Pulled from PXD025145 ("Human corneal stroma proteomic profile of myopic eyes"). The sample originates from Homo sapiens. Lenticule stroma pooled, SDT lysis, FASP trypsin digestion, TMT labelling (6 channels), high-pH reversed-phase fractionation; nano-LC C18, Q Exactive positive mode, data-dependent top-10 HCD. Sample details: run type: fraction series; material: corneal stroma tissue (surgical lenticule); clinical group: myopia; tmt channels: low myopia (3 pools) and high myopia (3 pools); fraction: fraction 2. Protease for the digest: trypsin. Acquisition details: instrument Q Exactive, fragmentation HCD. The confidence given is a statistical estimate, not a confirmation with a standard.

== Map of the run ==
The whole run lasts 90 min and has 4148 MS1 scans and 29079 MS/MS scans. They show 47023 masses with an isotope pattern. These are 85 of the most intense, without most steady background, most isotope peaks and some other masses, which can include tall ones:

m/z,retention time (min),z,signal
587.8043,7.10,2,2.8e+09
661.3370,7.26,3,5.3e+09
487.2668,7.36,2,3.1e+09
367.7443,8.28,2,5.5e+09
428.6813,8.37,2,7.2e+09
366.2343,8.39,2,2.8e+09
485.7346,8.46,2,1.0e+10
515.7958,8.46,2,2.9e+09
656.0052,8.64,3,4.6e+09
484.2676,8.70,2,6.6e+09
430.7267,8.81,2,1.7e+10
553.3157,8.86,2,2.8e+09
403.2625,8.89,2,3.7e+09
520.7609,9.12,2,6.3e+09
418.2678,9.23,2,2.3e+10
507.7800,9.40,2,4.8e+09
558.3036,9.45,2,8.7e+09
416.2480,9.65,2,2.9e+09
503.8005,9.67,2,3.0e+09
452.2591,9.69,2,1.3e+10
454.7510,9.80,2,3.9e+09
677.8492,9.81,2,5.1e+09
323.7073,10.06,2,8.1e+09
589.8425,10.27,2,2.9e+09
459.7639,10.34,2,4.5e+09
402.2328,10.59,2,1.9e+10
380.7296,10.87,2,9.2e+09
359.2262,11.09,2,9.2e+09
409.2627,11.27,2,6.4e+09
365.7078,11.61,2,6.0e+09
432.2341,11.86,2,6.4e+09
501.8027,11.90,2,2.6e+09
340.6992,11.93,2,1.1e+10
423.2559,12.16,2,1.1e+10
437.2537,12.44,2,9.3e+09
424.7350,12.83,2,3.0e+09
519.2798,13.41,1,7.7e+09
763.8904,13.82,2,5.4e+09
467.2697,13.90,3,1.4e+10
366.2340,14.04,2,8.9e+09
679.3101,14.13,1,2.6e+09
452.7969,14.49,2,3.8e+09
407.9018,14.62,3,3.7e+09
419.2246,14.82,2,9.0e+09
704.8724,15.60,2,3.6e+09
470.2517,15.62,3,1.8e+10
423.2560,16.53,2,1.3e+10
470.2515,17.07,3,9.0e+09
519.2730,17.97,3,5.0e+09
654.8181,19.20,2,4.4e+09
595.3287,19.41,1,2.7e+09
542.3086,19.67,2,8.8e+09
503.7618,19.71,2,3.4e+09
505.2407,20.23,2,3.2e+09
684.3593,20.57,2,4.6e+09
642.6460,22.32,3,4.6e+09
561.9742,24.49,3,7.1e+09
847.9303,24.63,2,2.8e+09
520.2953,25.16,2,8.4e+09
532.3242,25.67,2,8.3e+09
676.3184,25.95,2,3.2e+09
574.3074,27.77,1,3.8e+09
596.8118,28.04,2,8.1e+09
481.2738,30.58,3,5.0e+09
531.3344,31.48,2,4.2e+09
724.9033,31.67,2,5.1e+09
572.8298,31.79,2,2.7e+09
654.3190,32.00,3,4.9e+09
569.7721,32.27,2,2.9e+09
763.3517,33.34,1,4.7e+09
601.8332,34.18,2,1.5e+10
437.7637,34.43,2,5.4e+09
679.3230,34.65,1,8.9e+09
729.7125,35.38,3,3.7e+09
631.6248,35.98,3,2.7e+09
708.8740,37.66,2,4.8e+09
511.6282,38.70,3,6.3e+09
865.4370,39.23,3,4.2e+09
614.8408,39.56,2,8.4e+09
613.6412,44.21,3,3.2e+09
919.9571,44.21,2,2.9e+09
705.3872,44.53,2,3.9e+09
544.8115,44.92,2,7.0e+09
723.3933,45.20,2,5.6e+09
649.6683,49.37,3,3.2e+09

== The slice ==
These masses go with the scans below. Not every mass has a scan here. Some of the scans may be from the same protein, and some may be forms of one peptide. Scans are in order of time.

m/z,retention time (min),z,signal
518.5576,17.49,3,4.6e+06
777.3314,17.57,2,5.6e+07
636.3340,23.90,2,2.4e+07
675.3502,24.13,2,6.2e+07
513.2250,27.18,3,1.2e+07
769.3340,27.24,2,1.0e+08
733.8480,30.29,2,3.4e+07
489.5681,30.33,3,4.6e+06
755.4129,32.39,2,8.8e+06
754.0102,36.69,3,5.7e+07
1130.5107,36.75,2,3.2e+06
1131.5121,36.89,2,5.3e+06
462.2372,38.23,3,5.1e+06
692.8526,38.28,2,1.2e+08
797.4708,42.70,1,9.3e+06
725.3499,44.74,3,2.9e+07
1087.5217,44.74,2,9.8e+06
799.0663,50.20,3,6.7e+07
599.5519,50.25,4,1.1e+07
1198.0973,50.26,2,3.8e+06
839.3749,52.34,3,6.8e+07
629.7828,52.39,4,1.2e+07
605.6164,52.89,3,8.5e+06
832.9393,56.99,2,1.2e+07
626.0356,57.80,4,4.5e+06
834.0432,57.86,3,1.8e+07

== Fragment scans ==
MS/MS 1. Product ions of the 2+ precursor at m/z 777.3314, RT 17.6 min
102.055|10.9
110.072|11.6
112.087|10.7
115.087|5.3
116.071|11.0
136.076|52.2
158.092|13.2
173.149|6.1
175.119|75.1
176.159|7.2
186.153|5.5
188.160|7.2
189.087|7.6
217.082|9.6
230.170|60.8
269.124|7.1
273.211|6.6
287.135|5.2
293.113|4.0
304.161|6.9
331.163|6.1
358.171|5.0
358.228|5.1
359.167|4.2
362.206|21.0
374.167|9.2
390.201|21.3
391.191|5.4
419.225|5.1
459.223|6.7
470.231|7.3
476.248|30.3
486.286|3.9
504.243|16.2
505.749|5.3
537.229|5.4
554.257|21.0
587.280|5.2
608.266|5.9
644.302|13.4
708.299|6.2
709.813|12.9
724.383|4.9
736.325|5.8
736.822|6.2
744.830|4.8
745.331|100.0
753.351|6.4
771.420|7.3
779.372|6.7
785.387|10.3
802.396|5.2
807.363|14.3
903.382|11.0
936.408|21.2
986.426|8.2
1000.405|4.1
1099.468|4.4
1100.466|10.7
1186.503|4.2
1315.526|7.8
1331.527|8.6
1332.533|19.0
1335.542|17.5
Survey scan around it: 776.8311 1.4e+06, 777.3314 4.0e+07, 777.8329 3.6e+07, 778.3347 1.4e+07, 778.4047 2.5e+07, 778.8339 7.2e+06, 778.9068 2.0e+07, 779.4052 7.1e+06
Proposed sequence: [TMT6plex]-C[Carbamidomethyl]NM[Oxidation]GYEYSER
Estimated probability: 99%
Peaks accounted for: 102.06 [imm E], 112.09 [imm R-NH3], 136.08 [imm Y], 158.09 [y1-NH3], 175.12 [y1], 230.17 [intact tag], 287.14 [y2-NH3], 304.16 [y2], 362.21 [a1], 374.17 [y3-NH3], 390.20 [b1], 391.19 [y3], 476.25 [a2], 504.24 [b2], 537.23 [y4-NH3], 554.26 [y4], 587.28 [b3-CH4SO], 644.30 [b4-CH4SO], 708.30 [b4], 745.33 [p-CH4SO++], 807.36 [b5-CH4SO], 903.38 [y7], 936.41 [b6-CH4SO], 986.43 [y8-CH4SO], 1000.41 [b6], 1099.47 [b7-CH4SO], 1100.47 [y9-CH4SO], 1186.50 [b8-CH4SO]

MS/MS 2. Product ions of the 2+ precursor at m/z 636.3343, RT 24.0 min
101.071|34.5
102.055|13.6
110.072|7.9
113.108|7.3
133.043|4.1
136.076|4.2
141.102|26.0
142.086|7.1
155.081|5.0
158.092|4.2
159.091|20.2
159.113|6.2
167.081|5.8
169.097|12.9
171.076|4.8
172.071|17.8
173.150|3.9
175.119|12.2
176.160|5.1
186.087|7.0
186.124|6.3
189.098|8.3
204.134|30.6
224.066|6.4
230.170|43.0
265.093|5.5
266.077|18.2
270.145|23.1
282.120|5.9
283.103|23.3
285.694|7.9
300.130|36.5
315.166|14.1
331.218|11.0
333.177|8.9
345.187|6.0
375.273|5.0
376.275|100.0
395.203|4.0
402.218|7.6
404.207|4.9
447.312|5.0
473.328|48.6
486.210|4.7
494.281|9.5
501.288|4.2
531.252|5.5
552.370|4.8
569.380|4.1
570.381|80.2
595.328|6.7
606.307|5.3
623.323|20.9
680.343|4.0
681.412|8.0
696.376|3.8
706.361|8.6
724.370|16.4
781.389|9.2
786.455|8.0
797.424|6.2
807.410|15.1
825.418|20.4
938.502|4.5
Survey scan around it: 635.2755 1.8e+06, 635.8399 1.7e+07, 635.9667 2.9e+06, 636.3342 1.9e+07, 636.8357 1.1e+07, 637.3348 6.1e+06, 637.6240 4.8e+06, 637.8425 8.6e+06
Proposed sequence: NGQWSEPPK[TMT6plex]
Estimated probability: 99%
Peaks accounted for: 101.07 [imm Q], 102.06 [imm E], 159.09 [imm W], 172.07 [b2], 230.17 [intact tag], 282.12 [b3-H2O], 283.10 [b3-NH3], 300.13 [b3], 376.28 [y1], 473.33 [y2], 486.21 [b4], 552.37 [y3-H2O], 570.38 [y3], 681.41 [y4-H2O], 786.46 [y5]

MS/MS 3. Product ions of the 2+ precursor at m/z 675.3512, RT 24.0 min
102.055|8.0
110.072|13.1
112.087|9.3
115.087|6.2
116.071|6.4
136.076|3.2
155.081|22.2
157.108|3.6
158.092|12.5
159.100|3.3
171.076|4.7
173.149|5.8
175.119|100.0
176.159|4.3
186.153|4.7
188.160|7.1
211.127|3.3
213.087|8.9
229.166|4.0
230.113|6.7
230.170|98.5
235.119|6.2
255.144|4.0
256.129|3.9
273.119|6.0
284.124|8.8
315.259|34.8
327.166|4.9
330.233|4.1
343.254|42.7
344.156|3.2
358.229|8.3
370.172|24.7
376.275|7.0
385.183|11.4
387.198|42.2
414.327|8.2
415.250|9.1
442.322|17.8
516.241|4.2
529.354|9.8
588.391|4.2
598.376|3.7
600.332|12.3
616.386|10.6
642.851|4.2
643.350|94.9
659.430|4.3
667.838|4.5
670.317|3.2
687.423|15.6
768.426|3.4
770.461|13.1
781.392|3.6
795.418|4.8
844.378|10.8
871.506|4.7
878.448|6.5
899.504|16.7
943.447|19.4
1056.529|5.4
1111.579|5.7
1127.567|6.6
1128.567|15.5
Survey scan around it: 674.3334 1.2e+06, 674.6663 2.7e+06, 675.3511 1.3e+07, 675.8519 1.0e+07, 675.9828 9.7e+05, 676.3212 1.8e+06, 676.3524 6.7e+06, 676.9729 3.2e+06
Proposed sequence: [TMT6plex]-IVSSAM[Oxidation]EPDR
Estimated probability: 99%
Peaks accounted for: 102.06 [imm E], 112.09 [imm R-NH3], 157.11 [y1-H2O], 158.09 [y1-NH3], 175.12 [y1], 230.17 [intact tag], 273.12 [y2-NH3], 315.26 [a1], 343.25 [b1], 370.17 [y3-NH3], 387.20 [y3], 414.33 [a2], 442.32 [b2], 516.24 [y4], 529.35 [b3], 588.39 [a4], 598.38 [b4-H2O], 616.39 [b4], 643.35 [p-CH4SO++], 659.43 [a5], 670.32 [y6-CH4SO], 687.42 [b5], 770.46 [b6-CH4SO], 844.38 [y8-CH4SO], 899.50 [b7-CH4SO], 943.45 [y9-CH4SO], 1111.58 [b9-CH4SO]

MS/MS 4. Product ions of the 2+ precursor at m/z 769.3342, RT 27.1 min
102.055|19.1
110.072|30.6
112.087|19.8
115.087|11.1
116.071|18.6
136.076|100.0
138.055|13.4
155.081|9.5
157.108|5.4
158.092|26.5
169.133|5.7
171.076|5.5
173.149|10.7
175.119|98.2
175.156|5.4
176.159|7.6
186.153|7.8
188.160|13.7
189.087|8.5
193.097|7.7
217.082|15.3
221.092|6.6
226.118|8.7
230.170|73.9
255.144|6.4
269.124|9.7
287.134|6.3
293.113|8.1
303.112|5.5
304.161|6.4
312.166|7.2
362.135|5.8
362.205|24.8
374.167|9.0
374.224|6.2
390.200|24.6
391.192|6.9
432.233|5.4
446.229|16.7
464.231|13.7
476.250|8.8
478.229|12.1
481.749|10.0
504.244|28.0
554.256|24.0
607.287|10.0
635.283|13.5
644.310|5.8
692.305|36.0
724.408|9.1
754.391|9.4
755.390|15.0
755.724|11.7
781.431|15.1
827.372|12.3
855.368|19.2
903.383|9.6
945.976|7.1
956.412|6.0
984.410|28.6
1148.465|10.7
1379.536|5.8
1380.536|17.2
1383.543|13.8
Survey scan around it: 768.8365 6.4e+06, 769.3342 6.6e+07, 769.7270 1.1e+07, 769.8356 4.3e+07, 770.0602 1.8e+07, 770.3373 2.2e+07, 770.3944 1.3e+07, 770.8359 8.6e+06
Compared with scan 1, this peptide measures about 15.99 Da lighter. The peaks in common include scan 1's b1, b2, y1, y2, y3, y4 and y7. Shifted by that mass: that scan's b4 to 692.31, b6 to 984.41.
Proposed sequence: [TMT6plex]-C[Carbamidomethyl]NMGYEYSER
Estimated probability: 99%
Peaks accounted for: 102.06 [imm E], 112.09 [imm R-NH3], 136.08 [imm Y], 157.11 [y1-H2O], 158.09 [y1-NH3], 175.12 [y1], 189.09 [internal SE-CO], 193.10 [internal GY-CO], 217.08 [internal SE], 221.09 [internal GY], 230.17 [intact tag], 287.13 [y2-NH3], 293.11 [internal YE], 303.11 [internal NMG], 304.16 [y2], 362.21 [a1], 374.17 [y3-NH3], 390.20 [b1], 391.19 [y3], 476.25 [a2], 504.24 [b2], 554.26 [y4], 607.29 [a3], 635.28 [b3], 692.31 [b4], 827.37 [a5], 855.37 [b5], 903.38 [y7], 956.41 [a6], 984.41 [b6], 1148.47 [y9]

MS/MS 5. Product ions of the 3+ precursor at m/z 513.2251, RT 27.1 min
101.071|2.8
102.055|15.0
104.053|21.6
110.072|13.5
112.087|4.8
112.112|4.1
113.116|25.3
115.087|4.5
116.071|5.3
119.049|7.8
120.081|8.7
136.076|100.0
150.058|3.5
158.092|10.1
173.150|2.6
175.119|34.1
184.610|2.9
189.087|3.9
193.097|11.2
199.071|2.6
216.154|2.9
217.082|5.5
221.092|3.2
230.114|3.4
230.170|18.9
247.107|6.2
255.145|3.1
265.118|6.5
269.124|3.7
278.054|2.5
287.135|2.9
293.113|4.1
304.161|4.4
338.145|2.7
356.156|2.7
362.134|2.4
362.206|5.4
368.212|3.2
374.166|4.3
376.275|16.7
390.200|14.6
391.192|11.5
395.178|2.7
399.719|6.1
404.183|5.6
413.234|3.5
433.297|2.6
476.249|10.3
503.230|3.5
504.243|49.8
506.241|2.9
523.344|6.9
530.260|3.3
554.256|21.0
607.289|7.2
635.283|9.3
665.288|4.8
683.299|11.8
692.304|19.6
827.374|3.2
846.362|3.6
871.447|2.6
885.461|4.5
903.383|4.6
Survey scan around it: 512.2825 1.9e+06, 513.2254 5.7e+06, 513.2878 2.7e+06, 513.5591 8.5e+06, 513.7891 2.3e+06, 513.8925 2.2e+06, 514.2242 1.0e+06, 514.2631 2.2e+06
The same neutral mass as scan 4, at another charge and at about the same time. Recurring here: that scan's b2, b3, b4, y1, y2, y3, y4 and y7.
Proposed sequence: [TMT6plex]-C[Carbamidomethyl]NMGYEYSER
Estimated probability: 99%
Peaks accounted for: 102.06 [imm E], 104.05 [imm M], 112.09 [imm R-NH3], 136.08 [imm Y], 158.09 [y1-NH3], 175.12 [y1], 189.09 [internal SE-CO], 193.10 [internal GY-CO], 199.07 [internal SE-H2O], 217.08 [internal SE], 221.09 [internal GY], 230.17 [intact tag], 265.12 [internal YE-CO], 287.14 [y2-NH3], 293.11 [internal YE], 304.16 [y2], 362.21 [a1], 374.17 [y3-NH3], 390.20 [b1], 391.19 [y3], 476.25 [a2], 504.24 [b2], 554.26 [y4], 607.29 [a3], 635.28 [b3], 665.29 [y5-H2O], 683.30 [y5], 692.30 [b4], 846.36 [y6], 903.38 [y7]

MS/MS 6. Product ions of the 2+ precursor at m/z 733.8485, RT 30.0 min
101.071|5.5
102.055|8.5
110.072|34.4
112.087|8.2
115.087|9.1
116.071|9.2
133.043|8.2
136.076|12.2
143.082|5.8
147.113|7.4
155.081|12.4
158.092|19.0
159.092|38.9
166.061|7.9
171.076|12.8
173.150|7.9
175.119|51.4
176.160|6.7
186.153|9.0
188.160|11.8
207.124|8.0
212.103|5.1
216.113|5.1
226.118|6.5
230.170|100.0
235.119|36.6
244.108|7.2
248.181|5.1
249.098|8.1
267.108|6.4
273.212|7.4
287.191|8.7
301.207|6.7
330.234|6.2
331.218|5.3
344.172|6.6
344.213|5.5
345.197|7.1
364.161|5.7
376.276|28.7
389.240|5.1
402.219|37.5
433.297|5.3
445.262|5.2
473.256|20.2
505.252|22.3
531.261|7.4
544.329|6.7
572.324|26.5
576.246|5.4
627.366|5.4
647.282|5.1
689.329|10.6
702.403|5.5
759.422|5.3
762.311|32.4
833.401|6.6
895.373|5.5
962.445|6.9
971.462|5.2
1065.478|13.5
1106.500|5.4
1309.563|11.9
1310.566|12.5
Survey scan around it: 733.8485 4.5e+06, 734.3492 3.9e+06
Proposed sequence: [TMT6plex]-GDAVC[Carbamidomethyl]TESGWR
Estimated probability: 99%
Peaks accounted for: 102.06 [imm E], 112.09 [imm R-NH3], 133.04 [imm C(cam)], 158.09 [y1-NH3], 159.09 [imm W], 175.12 [y1], 230.17 [intact tag], 287.19 [b1], 344.17 [y2-NH3], 402.22 [b2], 445.26 [a3], 473.26 [b3], 505.25 [y4], 544.33 [a4], 572.32 [b4], 833.40 [b6], 895.37 [y7], 962.45 [b7], 1065.48 [y9], 1106.50 [b9]

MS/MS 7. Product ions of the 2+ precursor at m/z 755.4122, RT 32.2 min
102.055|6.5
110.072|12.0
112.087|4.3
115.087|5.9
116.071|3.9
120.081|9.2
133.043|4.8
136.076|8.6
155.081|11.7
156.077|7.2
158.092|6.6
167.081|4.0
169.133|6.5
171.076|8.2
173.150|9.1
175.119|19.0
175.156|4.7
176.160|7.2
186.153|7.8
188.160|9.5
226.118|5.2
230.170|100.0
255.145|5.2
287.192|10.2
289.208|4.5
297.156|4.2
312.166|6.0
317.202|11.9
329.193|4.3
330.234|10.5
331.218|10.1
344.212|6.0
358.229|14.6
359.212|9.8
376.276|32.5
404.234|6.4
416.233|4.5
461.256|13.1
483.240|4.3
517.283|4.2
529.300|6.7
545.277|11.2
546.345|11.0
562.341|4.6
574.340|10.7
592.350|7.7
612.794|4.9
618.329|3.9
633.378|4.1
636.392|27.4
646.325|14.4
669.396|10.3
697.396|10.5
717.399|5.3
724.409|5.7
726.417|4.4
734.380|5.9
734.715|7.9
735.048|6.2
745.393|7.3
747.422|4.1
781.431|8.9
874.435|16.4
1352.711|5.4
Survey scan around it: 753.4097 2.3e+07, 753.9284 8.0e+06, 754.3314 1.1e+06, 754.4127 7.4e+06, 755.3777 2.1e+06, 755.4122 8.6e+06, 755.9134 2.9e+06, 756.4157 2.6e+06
Proposed sequence: [TMT6plex]-EGETVEPYK[TMT6plex]
Estimated probability: 99%
Peaks accounted for: 102.06 [imm E], 136.08 [imm Y], 230.17 [intact tag], 331.22 [a1], 359.21 [b1], 376.28 [y1], 416.23 [b2], 517.28 [a3], 545.28 [b3], 618.33 [a4], 636.39 [y3], 646.33 [b4], 717.40 [a5], 745.39 [b5], 747.42 [y4-H2O], 874.44 [b6]

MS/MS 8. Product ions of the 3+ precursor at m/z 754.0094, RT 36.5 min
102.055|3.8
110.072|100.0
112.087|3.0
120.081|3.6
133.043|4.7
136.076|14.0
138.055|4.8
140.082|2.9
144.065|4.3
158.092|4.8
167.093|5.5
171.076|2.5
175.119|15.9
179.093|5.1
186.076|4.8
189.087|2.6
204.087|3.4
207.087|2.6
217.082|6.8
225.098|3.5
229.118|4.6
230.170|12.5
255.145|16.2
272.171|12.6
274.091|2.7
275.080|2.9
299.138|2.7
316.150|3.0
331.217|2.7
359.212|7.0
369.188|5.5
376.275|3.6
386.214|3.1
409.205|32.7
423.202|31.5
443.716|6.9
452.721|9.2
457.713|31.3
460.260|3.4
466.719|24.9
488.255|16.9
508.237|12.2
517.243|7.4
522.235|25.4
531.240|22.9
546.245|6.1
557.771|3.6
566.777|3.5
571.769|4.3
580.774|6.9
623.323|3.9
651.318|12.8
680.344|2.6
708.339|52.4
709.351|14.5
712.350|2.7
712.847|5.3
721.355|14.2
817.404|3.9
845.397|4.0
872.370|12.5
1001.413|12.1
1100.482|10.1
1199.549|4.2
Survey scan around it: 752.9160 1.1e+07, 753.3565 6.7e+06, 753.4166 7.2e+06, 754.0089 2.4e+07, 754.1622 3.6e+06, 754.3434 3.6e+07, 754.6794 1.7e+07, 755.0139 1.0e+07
Proposed sequence: [TMT6plex]-EEYGHSEVVEYYC[Carbamidomethyl]NPR
Estimated probability: 99%
Peaks accounted for: 102.06 [imm E], 110.07 [imm H], 112.09 [imm R-NH3], 133.04 [imm C(cam)], 136.08 [imm Y], 158.09 [y1-NH3], 175.12 [y1], 189.09 [internal SE-CO], 207.09 [internal HS-H2O], 217.08 [internal SE], 225.10 [internal HS], 229.12 [internal EV], 230.17 [intact tag], 255.15 [y2-NH3], 272.17 [y2], 275.08 [internal C[Carbamidomethyl]N], 316.15 [internal SEV], 331.22 [a1], 359.21 [b1], 369.19 [y3-NH3], 386.21 [y3], 423.20 [b5++], 457.71 [b6-H2O++], 460.26 [a2], 466.72 [b6++], 488.26 [b2], 522.24 [b7-H2O++], 531.24 [b7++], 546.25 [y4], 571.77 [b8-H2O++], 580.77 [b8++], 623.32 [a3], 651.32 [b3], 680.34 [a4], 708.34 [b4], 817.40 [a5], 845.40 [b5], 872.37 [y6], 1001.41 [y7], 1100.48 [y8], 1199.55 [y9]

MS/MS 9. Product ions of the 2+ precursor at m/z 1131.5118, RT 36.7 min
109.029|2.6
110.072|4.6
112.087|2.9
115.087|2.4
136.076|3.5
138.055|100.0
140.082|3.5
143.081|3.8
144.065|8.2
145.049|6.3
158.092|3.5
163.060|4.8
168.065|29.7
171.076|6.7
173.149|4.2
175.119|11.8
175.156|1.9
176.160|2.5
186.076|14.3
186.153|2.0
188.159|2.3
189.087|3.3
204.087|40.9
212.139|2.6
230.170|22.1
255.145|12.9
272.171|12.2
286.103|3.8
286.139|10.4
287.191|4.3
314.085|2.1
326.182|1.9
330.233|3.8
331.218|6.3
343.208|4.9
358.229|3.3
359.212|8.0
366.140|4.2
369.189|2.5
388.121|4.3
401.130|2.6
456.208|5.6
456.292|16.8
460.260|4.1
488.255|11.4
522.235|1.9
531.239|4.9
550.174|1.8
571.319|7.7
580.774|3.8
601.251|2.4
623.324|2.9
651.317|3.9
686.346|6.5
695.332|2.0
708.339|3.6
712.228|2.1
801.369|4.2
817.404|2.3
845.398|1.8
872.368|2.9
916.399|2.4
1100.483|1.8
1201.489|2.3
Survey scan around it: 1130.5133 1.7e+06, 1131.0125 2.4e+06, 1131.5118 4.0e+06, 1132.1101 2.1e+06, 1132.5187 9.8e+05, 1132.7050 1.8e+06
Proposed sequence: [TMT6plex]-EEYGHSEVVEYYC[Carbamidomethyl]NPR via the M+2 peak
Estimated probability: 99%
Peaks accounted for: 110.07 [imm H], 112.09 [imm R-NH3], 136.08 [imm Y], 158.09 [y1-NH3], 175.12 [y1], 230.17 [intact tag], 255.15 [y2-NH3], 272.17 [y2], 331.22 [a1], 359.21 [b1], 369.19 [y3-NH3], 460.26 [a2], 488.26 [b2], 580.77 [b8++], 623.32 [a3], 651.32 [b3], 708.34 [b4], 817.40 [a5], 845.40 [b5], 872.37 [y6], 1100.48 [y8]

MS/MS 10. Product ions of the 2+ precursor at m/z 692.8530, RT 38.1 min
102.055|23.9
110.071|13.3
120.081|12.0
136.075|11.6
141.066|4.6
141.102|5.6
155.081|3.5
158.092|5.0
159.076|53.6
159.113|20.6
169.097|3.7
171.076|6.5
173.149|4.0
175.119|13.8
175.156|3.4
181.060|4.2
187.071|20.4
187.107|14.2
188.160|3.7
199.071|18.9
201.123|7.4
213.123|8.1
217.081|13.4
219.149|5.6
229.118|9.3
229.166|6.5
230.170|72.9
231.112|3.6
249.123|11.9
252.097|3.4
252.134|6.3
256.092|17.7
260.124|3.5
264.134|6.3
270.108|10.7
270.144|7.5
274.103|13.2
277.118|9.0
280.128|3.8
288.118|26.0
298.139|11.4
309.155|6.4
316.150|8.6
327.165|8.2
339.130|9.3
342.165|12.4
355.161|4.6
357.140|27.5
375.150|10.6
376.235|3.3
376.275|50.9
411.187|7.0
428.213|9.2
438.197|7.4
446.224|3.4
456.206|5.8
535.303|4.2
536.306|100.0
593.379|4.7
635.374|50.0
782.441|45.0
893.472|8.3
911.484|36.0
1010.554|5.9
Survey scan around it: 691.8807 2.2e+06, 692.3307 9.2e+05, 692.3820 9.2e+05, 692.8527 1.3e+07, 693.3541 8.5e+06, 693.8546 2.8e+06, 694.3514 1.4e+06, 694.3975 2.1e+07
Proposed sequence: TGESVEFVC[Carbamidomethyl]K[TMT6plex]
Estimated probability: 99%
Peaks accounted for: 102.06 [imm E], 120.08 [imm F], 141.07 [b2-H2O], 159.08 [b2], 159.11 [internal SV-CO], 169.10 [internal SV-H2O], 187.07 [internal GE], 187.11 [internal SV], 199.07 [internal ES-H2O], 201.12 [internal VE-CO], 217.08 [internal ES], 229.12 [internal VE], 230.17 [intact tag], 249.12 [internal EF-CO], 256.09 [internal GES-H2O], 260.12 [a3], 270.11 [b3-H2O], 274.10 [internal GES], 277.12 [internal EF], 288.12 [b3], 298.14 [internal ESV-H2O], 316.15 [internal ESV], 357.14 [b4-H2O], 375.15 [b4], 376.28 [y1], 456.21 [b5-H2O], 536.31 [y2], 635.37 [y3], 782.44 [y4], 893.47 [y5-H2O], 911.48 [y5], 1010.55 [y6]

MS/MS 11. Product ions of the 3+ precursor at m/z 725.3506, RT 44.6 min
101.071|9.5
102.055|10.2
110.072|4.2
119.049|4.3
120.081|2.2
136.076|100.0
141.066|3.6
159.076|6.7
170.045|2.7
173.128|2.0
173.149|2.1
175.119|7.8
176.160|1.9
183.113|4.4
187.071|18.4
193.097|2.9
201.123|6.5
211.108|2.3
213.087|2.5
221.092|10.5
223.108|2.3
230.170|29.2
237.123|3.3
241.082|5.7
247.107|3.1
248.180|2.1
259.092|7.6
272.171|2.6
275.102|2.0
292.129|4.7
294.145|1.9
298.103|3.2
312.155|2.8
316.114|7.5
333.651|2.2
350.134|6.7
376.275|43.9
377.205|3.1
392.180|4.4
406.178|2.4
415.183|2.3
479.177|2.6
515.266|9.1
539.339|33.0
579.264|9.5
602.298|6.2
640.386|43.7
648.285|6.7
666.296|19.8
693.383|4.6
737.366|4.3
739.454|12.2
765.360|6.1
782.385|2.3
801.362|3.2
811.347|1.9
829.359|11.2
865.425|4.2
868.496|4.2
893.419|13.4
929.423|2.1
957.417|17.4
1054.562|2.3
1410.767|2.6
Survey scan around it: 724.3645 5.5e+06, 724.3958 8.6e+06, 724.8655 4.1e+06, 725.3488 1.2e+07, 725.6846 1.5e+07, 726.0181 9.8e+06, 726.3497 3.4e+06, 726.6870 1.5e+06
Proposed sequence: [TMT6plex]-M[Oxidation]SDSYQYGEEVTYK[TMT6plex]
Estimated probability: 99%
Peaks accounted for: 101.07 [imm Q], 102.06 [imm E], 136.08 [imm Y], 159.08 [internal GE-CO], 173.13 [internal VT-CO], 183.11 [internal VT-H2O], 187.07 [internal GE], 193.10 [internal YG-CO], 201.12 [internal VT], 221.09 [internal YG], 230.17 [intact tag], 241.08 [internal EE-H2O], 259.09 [internal EE], 292.13 [internal YQ], 298.10 [internal GEE-H2O], 316.11 [internal GEE], 350.13 [internal YGE], 376.28 [y1], 377.21 [b1], 415.18 [internal GEEV], 479.18 [internal YGEE], 515.27 [b3-CH4SO], 539.34 [y2], 579.26 [b3], 602.30 [b4-CH4SO], 640.39 [y3], 648.29 [b4-H2O], 666.30 [b4], 739.45 [y4], 765.36 [b5-CH4SO], 801.36 [a5], 811.35 [b5-H2O], 829.36 [b5], 868.50 [y5], 893.42 [b6-CH4SO], 929.42 [a6], 957.42 [b6], 1054.56 [y7]

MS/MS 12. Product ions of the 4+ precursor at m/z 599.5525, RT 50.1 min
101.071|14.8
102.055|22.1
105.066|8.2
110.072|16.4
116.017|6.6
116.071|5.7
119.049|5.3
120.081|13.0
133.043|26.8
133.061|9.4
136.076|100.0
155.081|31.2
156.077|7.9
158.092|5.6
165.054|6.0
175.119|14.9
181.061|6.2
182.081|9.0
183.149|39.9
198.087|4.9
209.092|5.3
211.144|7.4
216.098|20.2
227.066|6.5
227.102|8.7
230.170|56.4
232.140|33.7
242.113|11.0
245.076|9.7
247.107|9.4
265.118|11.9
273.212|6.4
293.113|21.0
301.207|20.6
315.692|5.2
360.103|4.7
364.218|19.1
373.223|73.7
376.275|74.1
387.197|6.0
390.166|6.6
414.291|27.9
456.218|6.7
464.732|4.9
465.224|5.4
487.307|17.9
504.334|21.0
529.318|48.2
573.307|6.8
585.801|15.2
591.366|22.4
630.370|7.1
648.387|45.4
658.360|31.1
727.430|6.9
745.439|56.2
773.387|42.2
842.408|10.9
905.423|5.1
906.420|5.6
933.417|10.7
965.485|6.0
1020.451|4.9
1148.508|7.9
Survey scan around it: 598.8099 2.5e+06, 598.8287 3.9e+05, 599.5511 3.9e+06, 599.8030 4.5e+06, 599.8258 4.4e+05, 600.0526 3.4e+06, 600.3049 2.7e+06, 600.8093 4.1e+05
Proposed sequence: [TMT6plex]-AIDEDC[Carbamidomethyl]SQYEPIPGSQK[TMT6plex]
Estimated probability: 99%
Peaks accounted for: 101.07 [imm Q], 102.06 [imm E], 133.04 [imm C(cam)], 136.08 [imm Y], 155.08 [internal PG], 183.15 [internal PI-CO], 198.09 [internal SQ-H2O], 209.09 [internal EP-H2O], 211.14 [internal PI], 216.10 [internal SQ], 227.07 [internal DE-H2O], 227.10 [internal EP], 230.17 [intact tag], 242.11 [internal PGS], 245.08 [internal DE], 265.12 [internal YE-CO], 273.21 [a1], 293.11 [internal YE], 301.21 [b1], 315.69 [y4-H2O++], 360.10 [internal DED], 364.22 [y5-H2O++], 373.22 [y5++], 376.28 [y1], 390.17 [internal YEP], 414.29 [b2], 487.31 [y2-NH3], 504.33 [y2], 529.32 [b3], 591.37 [y3], 630.37 [y4-H2O], 648.39 [y4], 658.36 [b4], 727.43 [y5-H2O], 745.44 [y5], 773.39 [b5], 905.42 [a6], 906.42 [a6 isotope], 933.42 [b6], 1020.45 [b7], 1148.51 [b8]

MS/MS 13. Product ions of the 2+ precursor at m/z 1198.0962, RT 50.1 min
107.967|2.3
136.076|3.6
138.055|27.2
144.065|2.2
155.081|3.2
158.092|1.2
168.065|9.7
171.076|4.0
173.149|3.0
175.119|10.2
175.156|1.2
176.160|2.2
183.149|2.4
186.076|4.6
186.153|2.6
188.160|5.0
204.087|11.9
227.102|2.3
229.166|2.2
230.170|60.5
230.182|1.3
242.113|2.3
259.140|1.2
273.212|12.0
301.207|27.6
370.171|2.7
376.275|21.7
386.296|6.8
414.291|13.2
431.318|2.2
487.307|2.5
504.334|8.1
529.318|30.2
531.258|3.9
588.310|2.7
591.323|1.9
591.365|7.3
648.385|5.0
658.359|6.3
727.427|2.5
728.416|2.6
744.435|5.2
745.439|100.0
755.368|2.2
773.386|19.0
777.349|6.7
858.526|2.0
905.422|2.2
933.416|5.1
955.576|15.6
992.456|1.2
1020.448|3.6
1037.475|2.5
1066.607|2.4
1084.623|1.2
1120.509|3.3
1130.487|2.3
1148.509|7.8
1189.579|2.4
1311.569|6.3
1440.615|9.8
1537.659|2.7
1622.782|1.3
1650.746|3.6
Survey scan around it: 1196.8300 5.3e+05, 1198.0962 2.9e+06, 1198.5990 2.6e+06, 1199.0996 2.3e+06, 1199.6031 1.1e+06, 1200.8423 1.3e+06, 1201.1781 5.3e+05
The same neutral mass as scan 12, in a different charge state and at about the same time. Recurring here: scan 12's b6, b7, b8, y1, y2, y3, y4 and y5.
Proposed sequence: [TMT6plex]-AIDEDC[Carbamidomethyl]SQYEPIPGSQK[TMT6plex]
Estimated probability: 99%
Peaks accounted for: 136.08 [imm Y], 155.08 [internal PG], 227.10 [internal EP], 230.17 [intact tag], 242.11 [internal PGS], 273.21 [a1], 301.21 [b1], 370.17 [internal PGSQ], 376.28 [y1], 386.30 [a2], 414.29 [b2], 487.31 [y2-NH3], 504.33 [y2], 529.32 [b3], 591.37 [y3], 648.39 [y4], 658.36 [b4], 727.43 [y5-H2O], 728.42 [y5-NH3], 745.44 [y5], 755.37 [b5-H2O], 773.39 [b5], 858.53 [y6], 905.42 [a6], 933.42 [b6], 955.58 [y7], 992.46 [a7], 1020.45 [b7], 1066.61 [y8-H2O], 1084.62 [y8], 1120.51 [a8], 1130.49 [b8-H2O], 1148.51 [b8], 1189.58 [p-NH3++], 1311.57 [b9], 1440.62 [b10], 1537.66 [b11], 1650.75 [b12]

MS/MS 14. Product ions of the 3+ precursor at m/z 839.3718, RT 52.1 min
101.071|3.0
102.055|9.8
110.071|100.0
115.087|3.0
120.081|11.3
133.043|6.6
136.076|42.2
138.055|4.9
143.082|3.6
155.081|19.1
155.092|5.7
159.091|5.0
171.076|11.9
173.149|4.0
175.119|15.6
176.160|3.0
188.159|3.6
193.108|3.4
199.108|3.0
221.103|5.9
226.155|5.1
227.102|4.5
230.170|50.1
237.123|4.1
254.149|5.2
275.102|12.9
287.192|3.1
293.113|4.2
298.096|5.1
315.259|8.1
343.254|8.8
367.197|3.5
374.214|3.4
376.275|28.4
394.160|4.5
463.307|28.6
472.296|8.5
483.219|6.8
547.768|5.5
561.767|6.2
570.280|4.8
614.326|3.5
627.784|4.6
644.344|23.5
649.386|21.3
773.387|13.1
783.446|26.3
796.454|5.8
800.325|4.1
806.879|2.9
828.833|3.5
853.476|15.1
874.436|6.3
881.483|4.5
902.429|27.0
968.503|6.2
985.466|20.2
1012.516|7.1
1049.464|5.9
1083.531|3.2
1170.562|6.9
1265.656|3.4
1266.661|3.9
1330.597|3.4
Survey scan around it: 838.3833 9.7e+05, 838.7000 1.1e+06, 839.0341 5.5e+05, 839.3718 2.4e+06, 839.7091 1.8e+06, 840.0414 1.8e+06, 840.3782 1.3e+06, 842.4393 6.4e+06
Proposed sequence: [TMT6plex]-IEGDEEM[Oxidation]HC[Carbamidomethyl]SDDGFWSK[TMT6plex]
Estimated probability: 99%
Peaks accounted for: 102.06 [imm E], 110.07 [imm H], 120.08 [imm F], 133.04 [imm C(cam)], 159.09 [imm W], 230.17 [intact tag], 298.10 [internal HC[Carbamidomethyl]], 315.26 [a1], 343.25 [b1], 376.28 [y1], 463.31 [y2], 472.30 [b2], 644.34 [b4], 649.39 [y3], 773.39 [b5], 796.45 [y4], 853.48 [y5], 874.44 [a6], 902.43 [b6], 968.50 [y6], 985.47 [b7-CH4SO], 1049.46 [b7], 1083.53 [y7], 1170.56 [y8], 1330.60 [y9]

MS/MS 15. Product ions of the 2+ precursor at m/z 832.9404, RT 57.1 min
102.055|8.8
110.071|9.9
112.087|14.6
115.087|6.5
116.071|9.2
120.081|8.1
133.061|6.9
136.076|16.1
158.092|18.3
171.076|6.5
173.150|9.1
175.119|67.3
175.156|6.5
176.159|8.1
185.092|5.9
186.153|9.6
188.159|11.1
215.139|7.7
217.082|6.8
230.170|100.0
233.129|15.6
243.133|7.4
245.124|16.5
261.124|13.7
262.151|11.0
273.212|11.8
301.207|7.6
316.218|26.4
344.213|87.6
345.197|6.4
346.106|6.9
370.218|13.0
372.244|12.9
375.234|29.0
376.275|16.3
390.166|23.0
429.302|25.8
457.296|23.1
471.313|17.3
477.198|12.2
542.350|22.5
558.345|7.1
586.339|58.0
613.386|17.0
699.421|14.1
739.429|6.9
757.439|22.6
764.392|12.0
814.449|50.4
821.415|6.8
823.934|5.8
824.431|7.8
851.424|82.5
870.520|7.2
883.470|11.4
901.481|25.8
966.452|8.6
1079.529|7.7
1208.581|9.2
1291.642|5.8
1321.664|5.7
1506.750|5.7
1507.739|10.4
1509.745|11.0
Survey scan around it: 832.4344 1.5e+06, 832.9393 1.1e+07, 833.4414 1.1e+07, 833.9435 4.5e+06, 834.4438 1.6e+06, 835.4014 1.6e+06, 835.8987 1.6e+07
Proposed sequence: [TMT6plex]-NIEIDSPYEISR
Estimated probability: 99%
Peaks accounted for: 102.06 [imm E], 112.09 [imm R-NH3], 136.08 [imm Y], 158.09 [y1-NH3], 175.12 [y1], 185.09 [internal SP], 215.14 [internal IE-CO], 230.17 [intact tag], 233.13 [internal PY-CO], 243.13 [internal IE], 245.12 [y2-NH3], 261.12 [internal PY], 262.15 [y2], 316.22 [a1], 344.21 [b1], 375.23 [y3], 390.17 [internal PYE], 429.30 [a2], 457.30 [b2], 477.20 [internal SPYE], 558.35 [a3], 586.34 [b3], 699.42 [b4], 764.39 [y6], 814.45 [b5], 823.93 [p-H2O++], 824.43 [p-NH3++], 851.42 [y7], 883.47 [b6-H2O], 901.48 [b6], 966.45 [y8], 1079.53 [y9], 1208.58 [y10], 1321.66 [y11]

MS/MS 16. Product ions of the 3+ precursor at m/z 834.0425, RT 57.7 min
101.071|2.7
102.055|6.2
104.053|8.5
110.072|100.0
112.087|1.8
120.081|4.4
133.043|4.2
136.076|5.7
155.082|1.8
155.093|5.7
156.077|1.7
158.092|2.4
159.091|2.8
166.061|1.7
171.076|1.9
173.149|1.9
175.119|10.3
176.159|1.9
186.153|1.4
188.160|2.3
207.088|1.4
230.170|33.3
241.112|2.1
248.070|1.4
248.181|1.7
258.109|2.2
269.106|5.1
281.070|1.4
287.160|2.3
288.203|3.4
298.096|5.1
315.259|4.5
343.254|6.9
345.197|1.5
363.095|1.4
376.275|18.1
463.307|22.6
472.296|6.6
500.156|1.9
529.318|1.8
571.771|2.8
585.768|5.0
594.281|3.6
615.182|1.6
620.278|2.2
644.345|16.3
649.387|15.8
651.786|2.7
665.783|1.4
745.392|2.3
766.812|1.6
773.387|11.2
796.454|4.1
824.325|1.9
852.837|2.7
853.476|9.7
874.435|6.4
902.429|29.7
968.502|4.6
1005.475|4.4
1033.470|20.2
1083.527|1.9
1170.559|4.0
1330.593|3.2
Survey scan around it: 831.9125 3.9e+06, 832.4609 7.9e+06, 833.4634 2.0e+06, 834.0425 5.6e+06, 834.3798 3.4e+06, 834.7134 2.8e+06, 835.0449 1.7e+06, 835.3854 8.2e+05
Against scan 14, this peptide measures about 15.99 Da lighter. The peaks in common include that scan's y2, y3, y4, y5, y6, y7, y8 and y9. Moved by the same mass: that scan's b7 to 1033.47.
Proposed sequence: [TMT6plex]-IEGDEEMHC[Carbamidomethyl]SDDGFWSK[TMT6plex]
Estimated probability: 99%
Peaks accounted for: 102.06 [imm E], 104.05 [imm M], 110.07 [imm H], 120.08 [imm F], 133.04 [imm C(cam)], 159.09 [imm W], 230.17 [intact tag], 241.11 [internal MH-CO], 248.07 [internal C[Carbamidomethyl]S], 269.11 [internal MH], 298.10 [internal HC[Carbamidomethyl]], 315.26 [a1], 343.25 [b1], 363.10 [internal C[Carbamidomethyl]SD], 376.28 [y1], 463.31 [y2], 472.30 [b2], 500.16 [internal HC[Carbamidomethyl]SD], 529.32 [b3], 585.77 [b8++], 644.35 [b4], 649.39 [y3], 665.78 [b9++], 745.39 [a5], 766.81 [b11++], 773.39 [b5], 796.45 [y4], 824.33 [b12++], 852.84 [b13++], 853.48 [y5], 874.44 [a6], 902.43 [b6], 968.50 [y6], 1005.48 [a7], 1033.47 [b7], 1083.53 [y7], 1170.56 [y8], 1330.59 [y9]

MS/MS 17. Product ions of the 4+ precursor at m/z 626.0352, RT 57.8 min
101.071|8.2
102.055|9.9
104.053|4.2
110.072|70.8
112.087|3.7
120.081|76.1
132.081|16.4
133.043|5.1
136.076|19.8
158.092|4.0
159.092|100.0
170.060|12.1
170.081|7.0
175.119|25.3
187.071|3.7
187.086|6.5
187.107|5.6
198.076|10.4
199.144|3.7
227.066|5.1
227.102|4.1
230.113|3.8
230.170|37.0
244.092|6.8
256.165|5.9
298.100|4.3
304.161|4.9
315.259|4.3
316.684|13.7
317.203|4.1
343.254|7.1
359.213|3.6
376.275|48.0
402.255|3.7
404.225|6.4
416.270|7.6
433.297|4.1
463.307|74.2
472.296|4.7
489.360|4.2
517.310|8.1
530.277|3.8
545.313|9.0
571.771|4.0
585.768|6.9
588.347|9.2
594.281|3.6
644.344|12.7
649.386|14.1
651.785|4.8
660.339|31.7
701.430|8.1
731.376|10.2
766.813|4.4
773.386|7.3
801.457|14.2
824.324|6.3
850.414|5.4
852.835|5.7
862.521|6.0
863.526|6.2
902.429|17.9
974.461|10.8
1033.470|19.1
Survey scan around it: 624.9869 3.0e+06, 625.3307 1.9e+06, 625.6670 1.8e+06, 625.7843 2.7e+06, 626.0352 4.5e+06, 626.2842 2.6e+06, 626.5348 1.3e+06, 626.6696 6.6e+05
Proposed sequence: [TMT6plex]-IEGDEEMHC[Carbamidomethyl]SDDGFWSK[TMT6plex] via the M+1 peak
Estimated probability: 99%
Peaks accounted for: 102.06 [imm E], 104.05 [imm M], 110.07 [imm H], 120.08 [imm F], 133.04 [imm C(cam)], 159.09 [imm W], 187.07 [internal EG], 230.17 [intact tag], 315.26 [a1], 316.68 [y3-NH3++], 343.25 [b1], 376.28 [y1], 463.31 [y2], 472.30 [b2], 585.77 [b8++], 644.34 [b4], 649.39 [y3], 766.81 [b11++], 773.39 [b5], 824.32 [b12++], 852.84 [b13++], 902.43 [b6], 1033.47 [b7]

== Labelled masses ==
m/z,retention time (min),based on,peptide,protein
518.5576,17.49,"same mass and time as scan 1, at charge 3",[TMT6plex]-C[Carbamidomethyl]NM[Oxidation]GYEYSER,CFH
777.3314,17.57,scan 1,[TMT6plex]-C[Carbamidomethyl]NM[Oxidation]GYEYSER,CFH
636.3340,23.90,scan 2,NGQWSEPPK[TMT6plex],CFH (or a close relative)
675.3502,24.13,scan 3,[TMT6plex]-IVSSAM[Oxidation]EPDR,CFH
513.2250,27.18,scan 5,[TMT6plex]-C[Carbamidomethyl]NMGYEYSER,CFH
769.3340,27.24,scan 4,[TMT6plex]-C[Carbamidomethyl]NMGYEYSER,CFH
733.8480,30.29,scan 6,[TMT6plex]-GDAVC[Carbamidomethyl]TESGWR,CFH
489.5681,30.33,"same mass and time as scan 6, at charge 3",[TMT6plex]-GDAVC[Carbamidomethyl]TESGWR,CFH
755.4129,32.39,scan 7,[TMT6plex]-EGETVEPYK[TMT6plex],DHX9
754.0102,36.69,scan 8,[TMT6plex]-EEYGHSEVVEYYC[Carbamidomethyl]NPR,CFH
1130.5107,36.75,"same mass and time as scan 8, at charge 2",[TMT6plex]-EEYGHSEVVEYYC[Carbamidomethyl]NPR,CFH
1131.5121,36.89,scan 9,[TMT6plex]-EEYGHSEVVEYYC[Carbamidomethyl]NPR via the M+2 peak,CFH
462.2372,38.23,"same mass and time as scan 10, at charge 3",TGESVEFVC[Carbamidomethyl]K[TMT6plex],CFH
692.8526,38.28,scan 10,TGESVEFVC[Carbamidomethyl]K[TMT6plex],CFH
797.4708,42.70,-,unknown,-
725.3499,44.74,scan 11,[TMT6plex]-M[Oxidation]SDSYQYGEEVTYK[TMT6plex],CFH
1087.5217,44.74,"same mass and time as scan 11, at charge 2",[TMT6plex]-M[Oxidation]SDSYQYGEEVTYK[TMT6plex],CFH
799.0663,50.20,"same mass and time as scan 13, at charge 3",[TMT6plex]-AIDEDC[Carbamidomethyl]SQYEPIPGSQK[TMT6plex],C8A
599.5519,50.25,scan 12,[TMT6plex]-AIDEDC[Carbamidomethyl]SQYEPIPGSQK[TMT6plex],C8A
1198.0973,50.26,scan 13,[TMT6plex]-AIDEDC[Carbamidomethyl]SQYEPIPGSQK[TMT6plex],C8A
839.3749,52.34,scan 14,[TMT6plex]-IEGDEEM[Oxidation]HC[Carbamidomethyl]SDDGFWSK[TMT6plex],CFH
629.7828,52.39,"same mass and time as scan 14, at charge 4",[TMT6plex]-IEGDEEM[Oxidation]HC[Carbamidomethyl]SDDGFWSK[TMT6plex],CFH
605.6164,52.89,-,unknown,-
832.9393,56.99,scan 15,[TMT6plex]-NIEIDSPYEISR,RPN1
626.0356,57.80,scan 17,[TMT6plex]-IEGDEEMHC[Carbamidomethyl]SDDGFWSK[TMT6plex] via the M+1 peak,CFH
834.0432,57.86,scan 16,[TMT6plex]-IEGDEEMHC[Carbamidomethyl]SDDGFWSK[TMT6plex],CFH

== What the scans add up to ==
- Scans 1, 2, 3, 4, 5, 6, 8, 9, 10, 11, 14, 16 and 17: 8 peptides of Complement factor H (CFH, P08603). These scans cover residues 157-166, 184-200, 237-257, 647-662, 945-958, 1154-1162 and 1193-1202 of its 1231 residues. 1 of the peptides could also come from a close relative.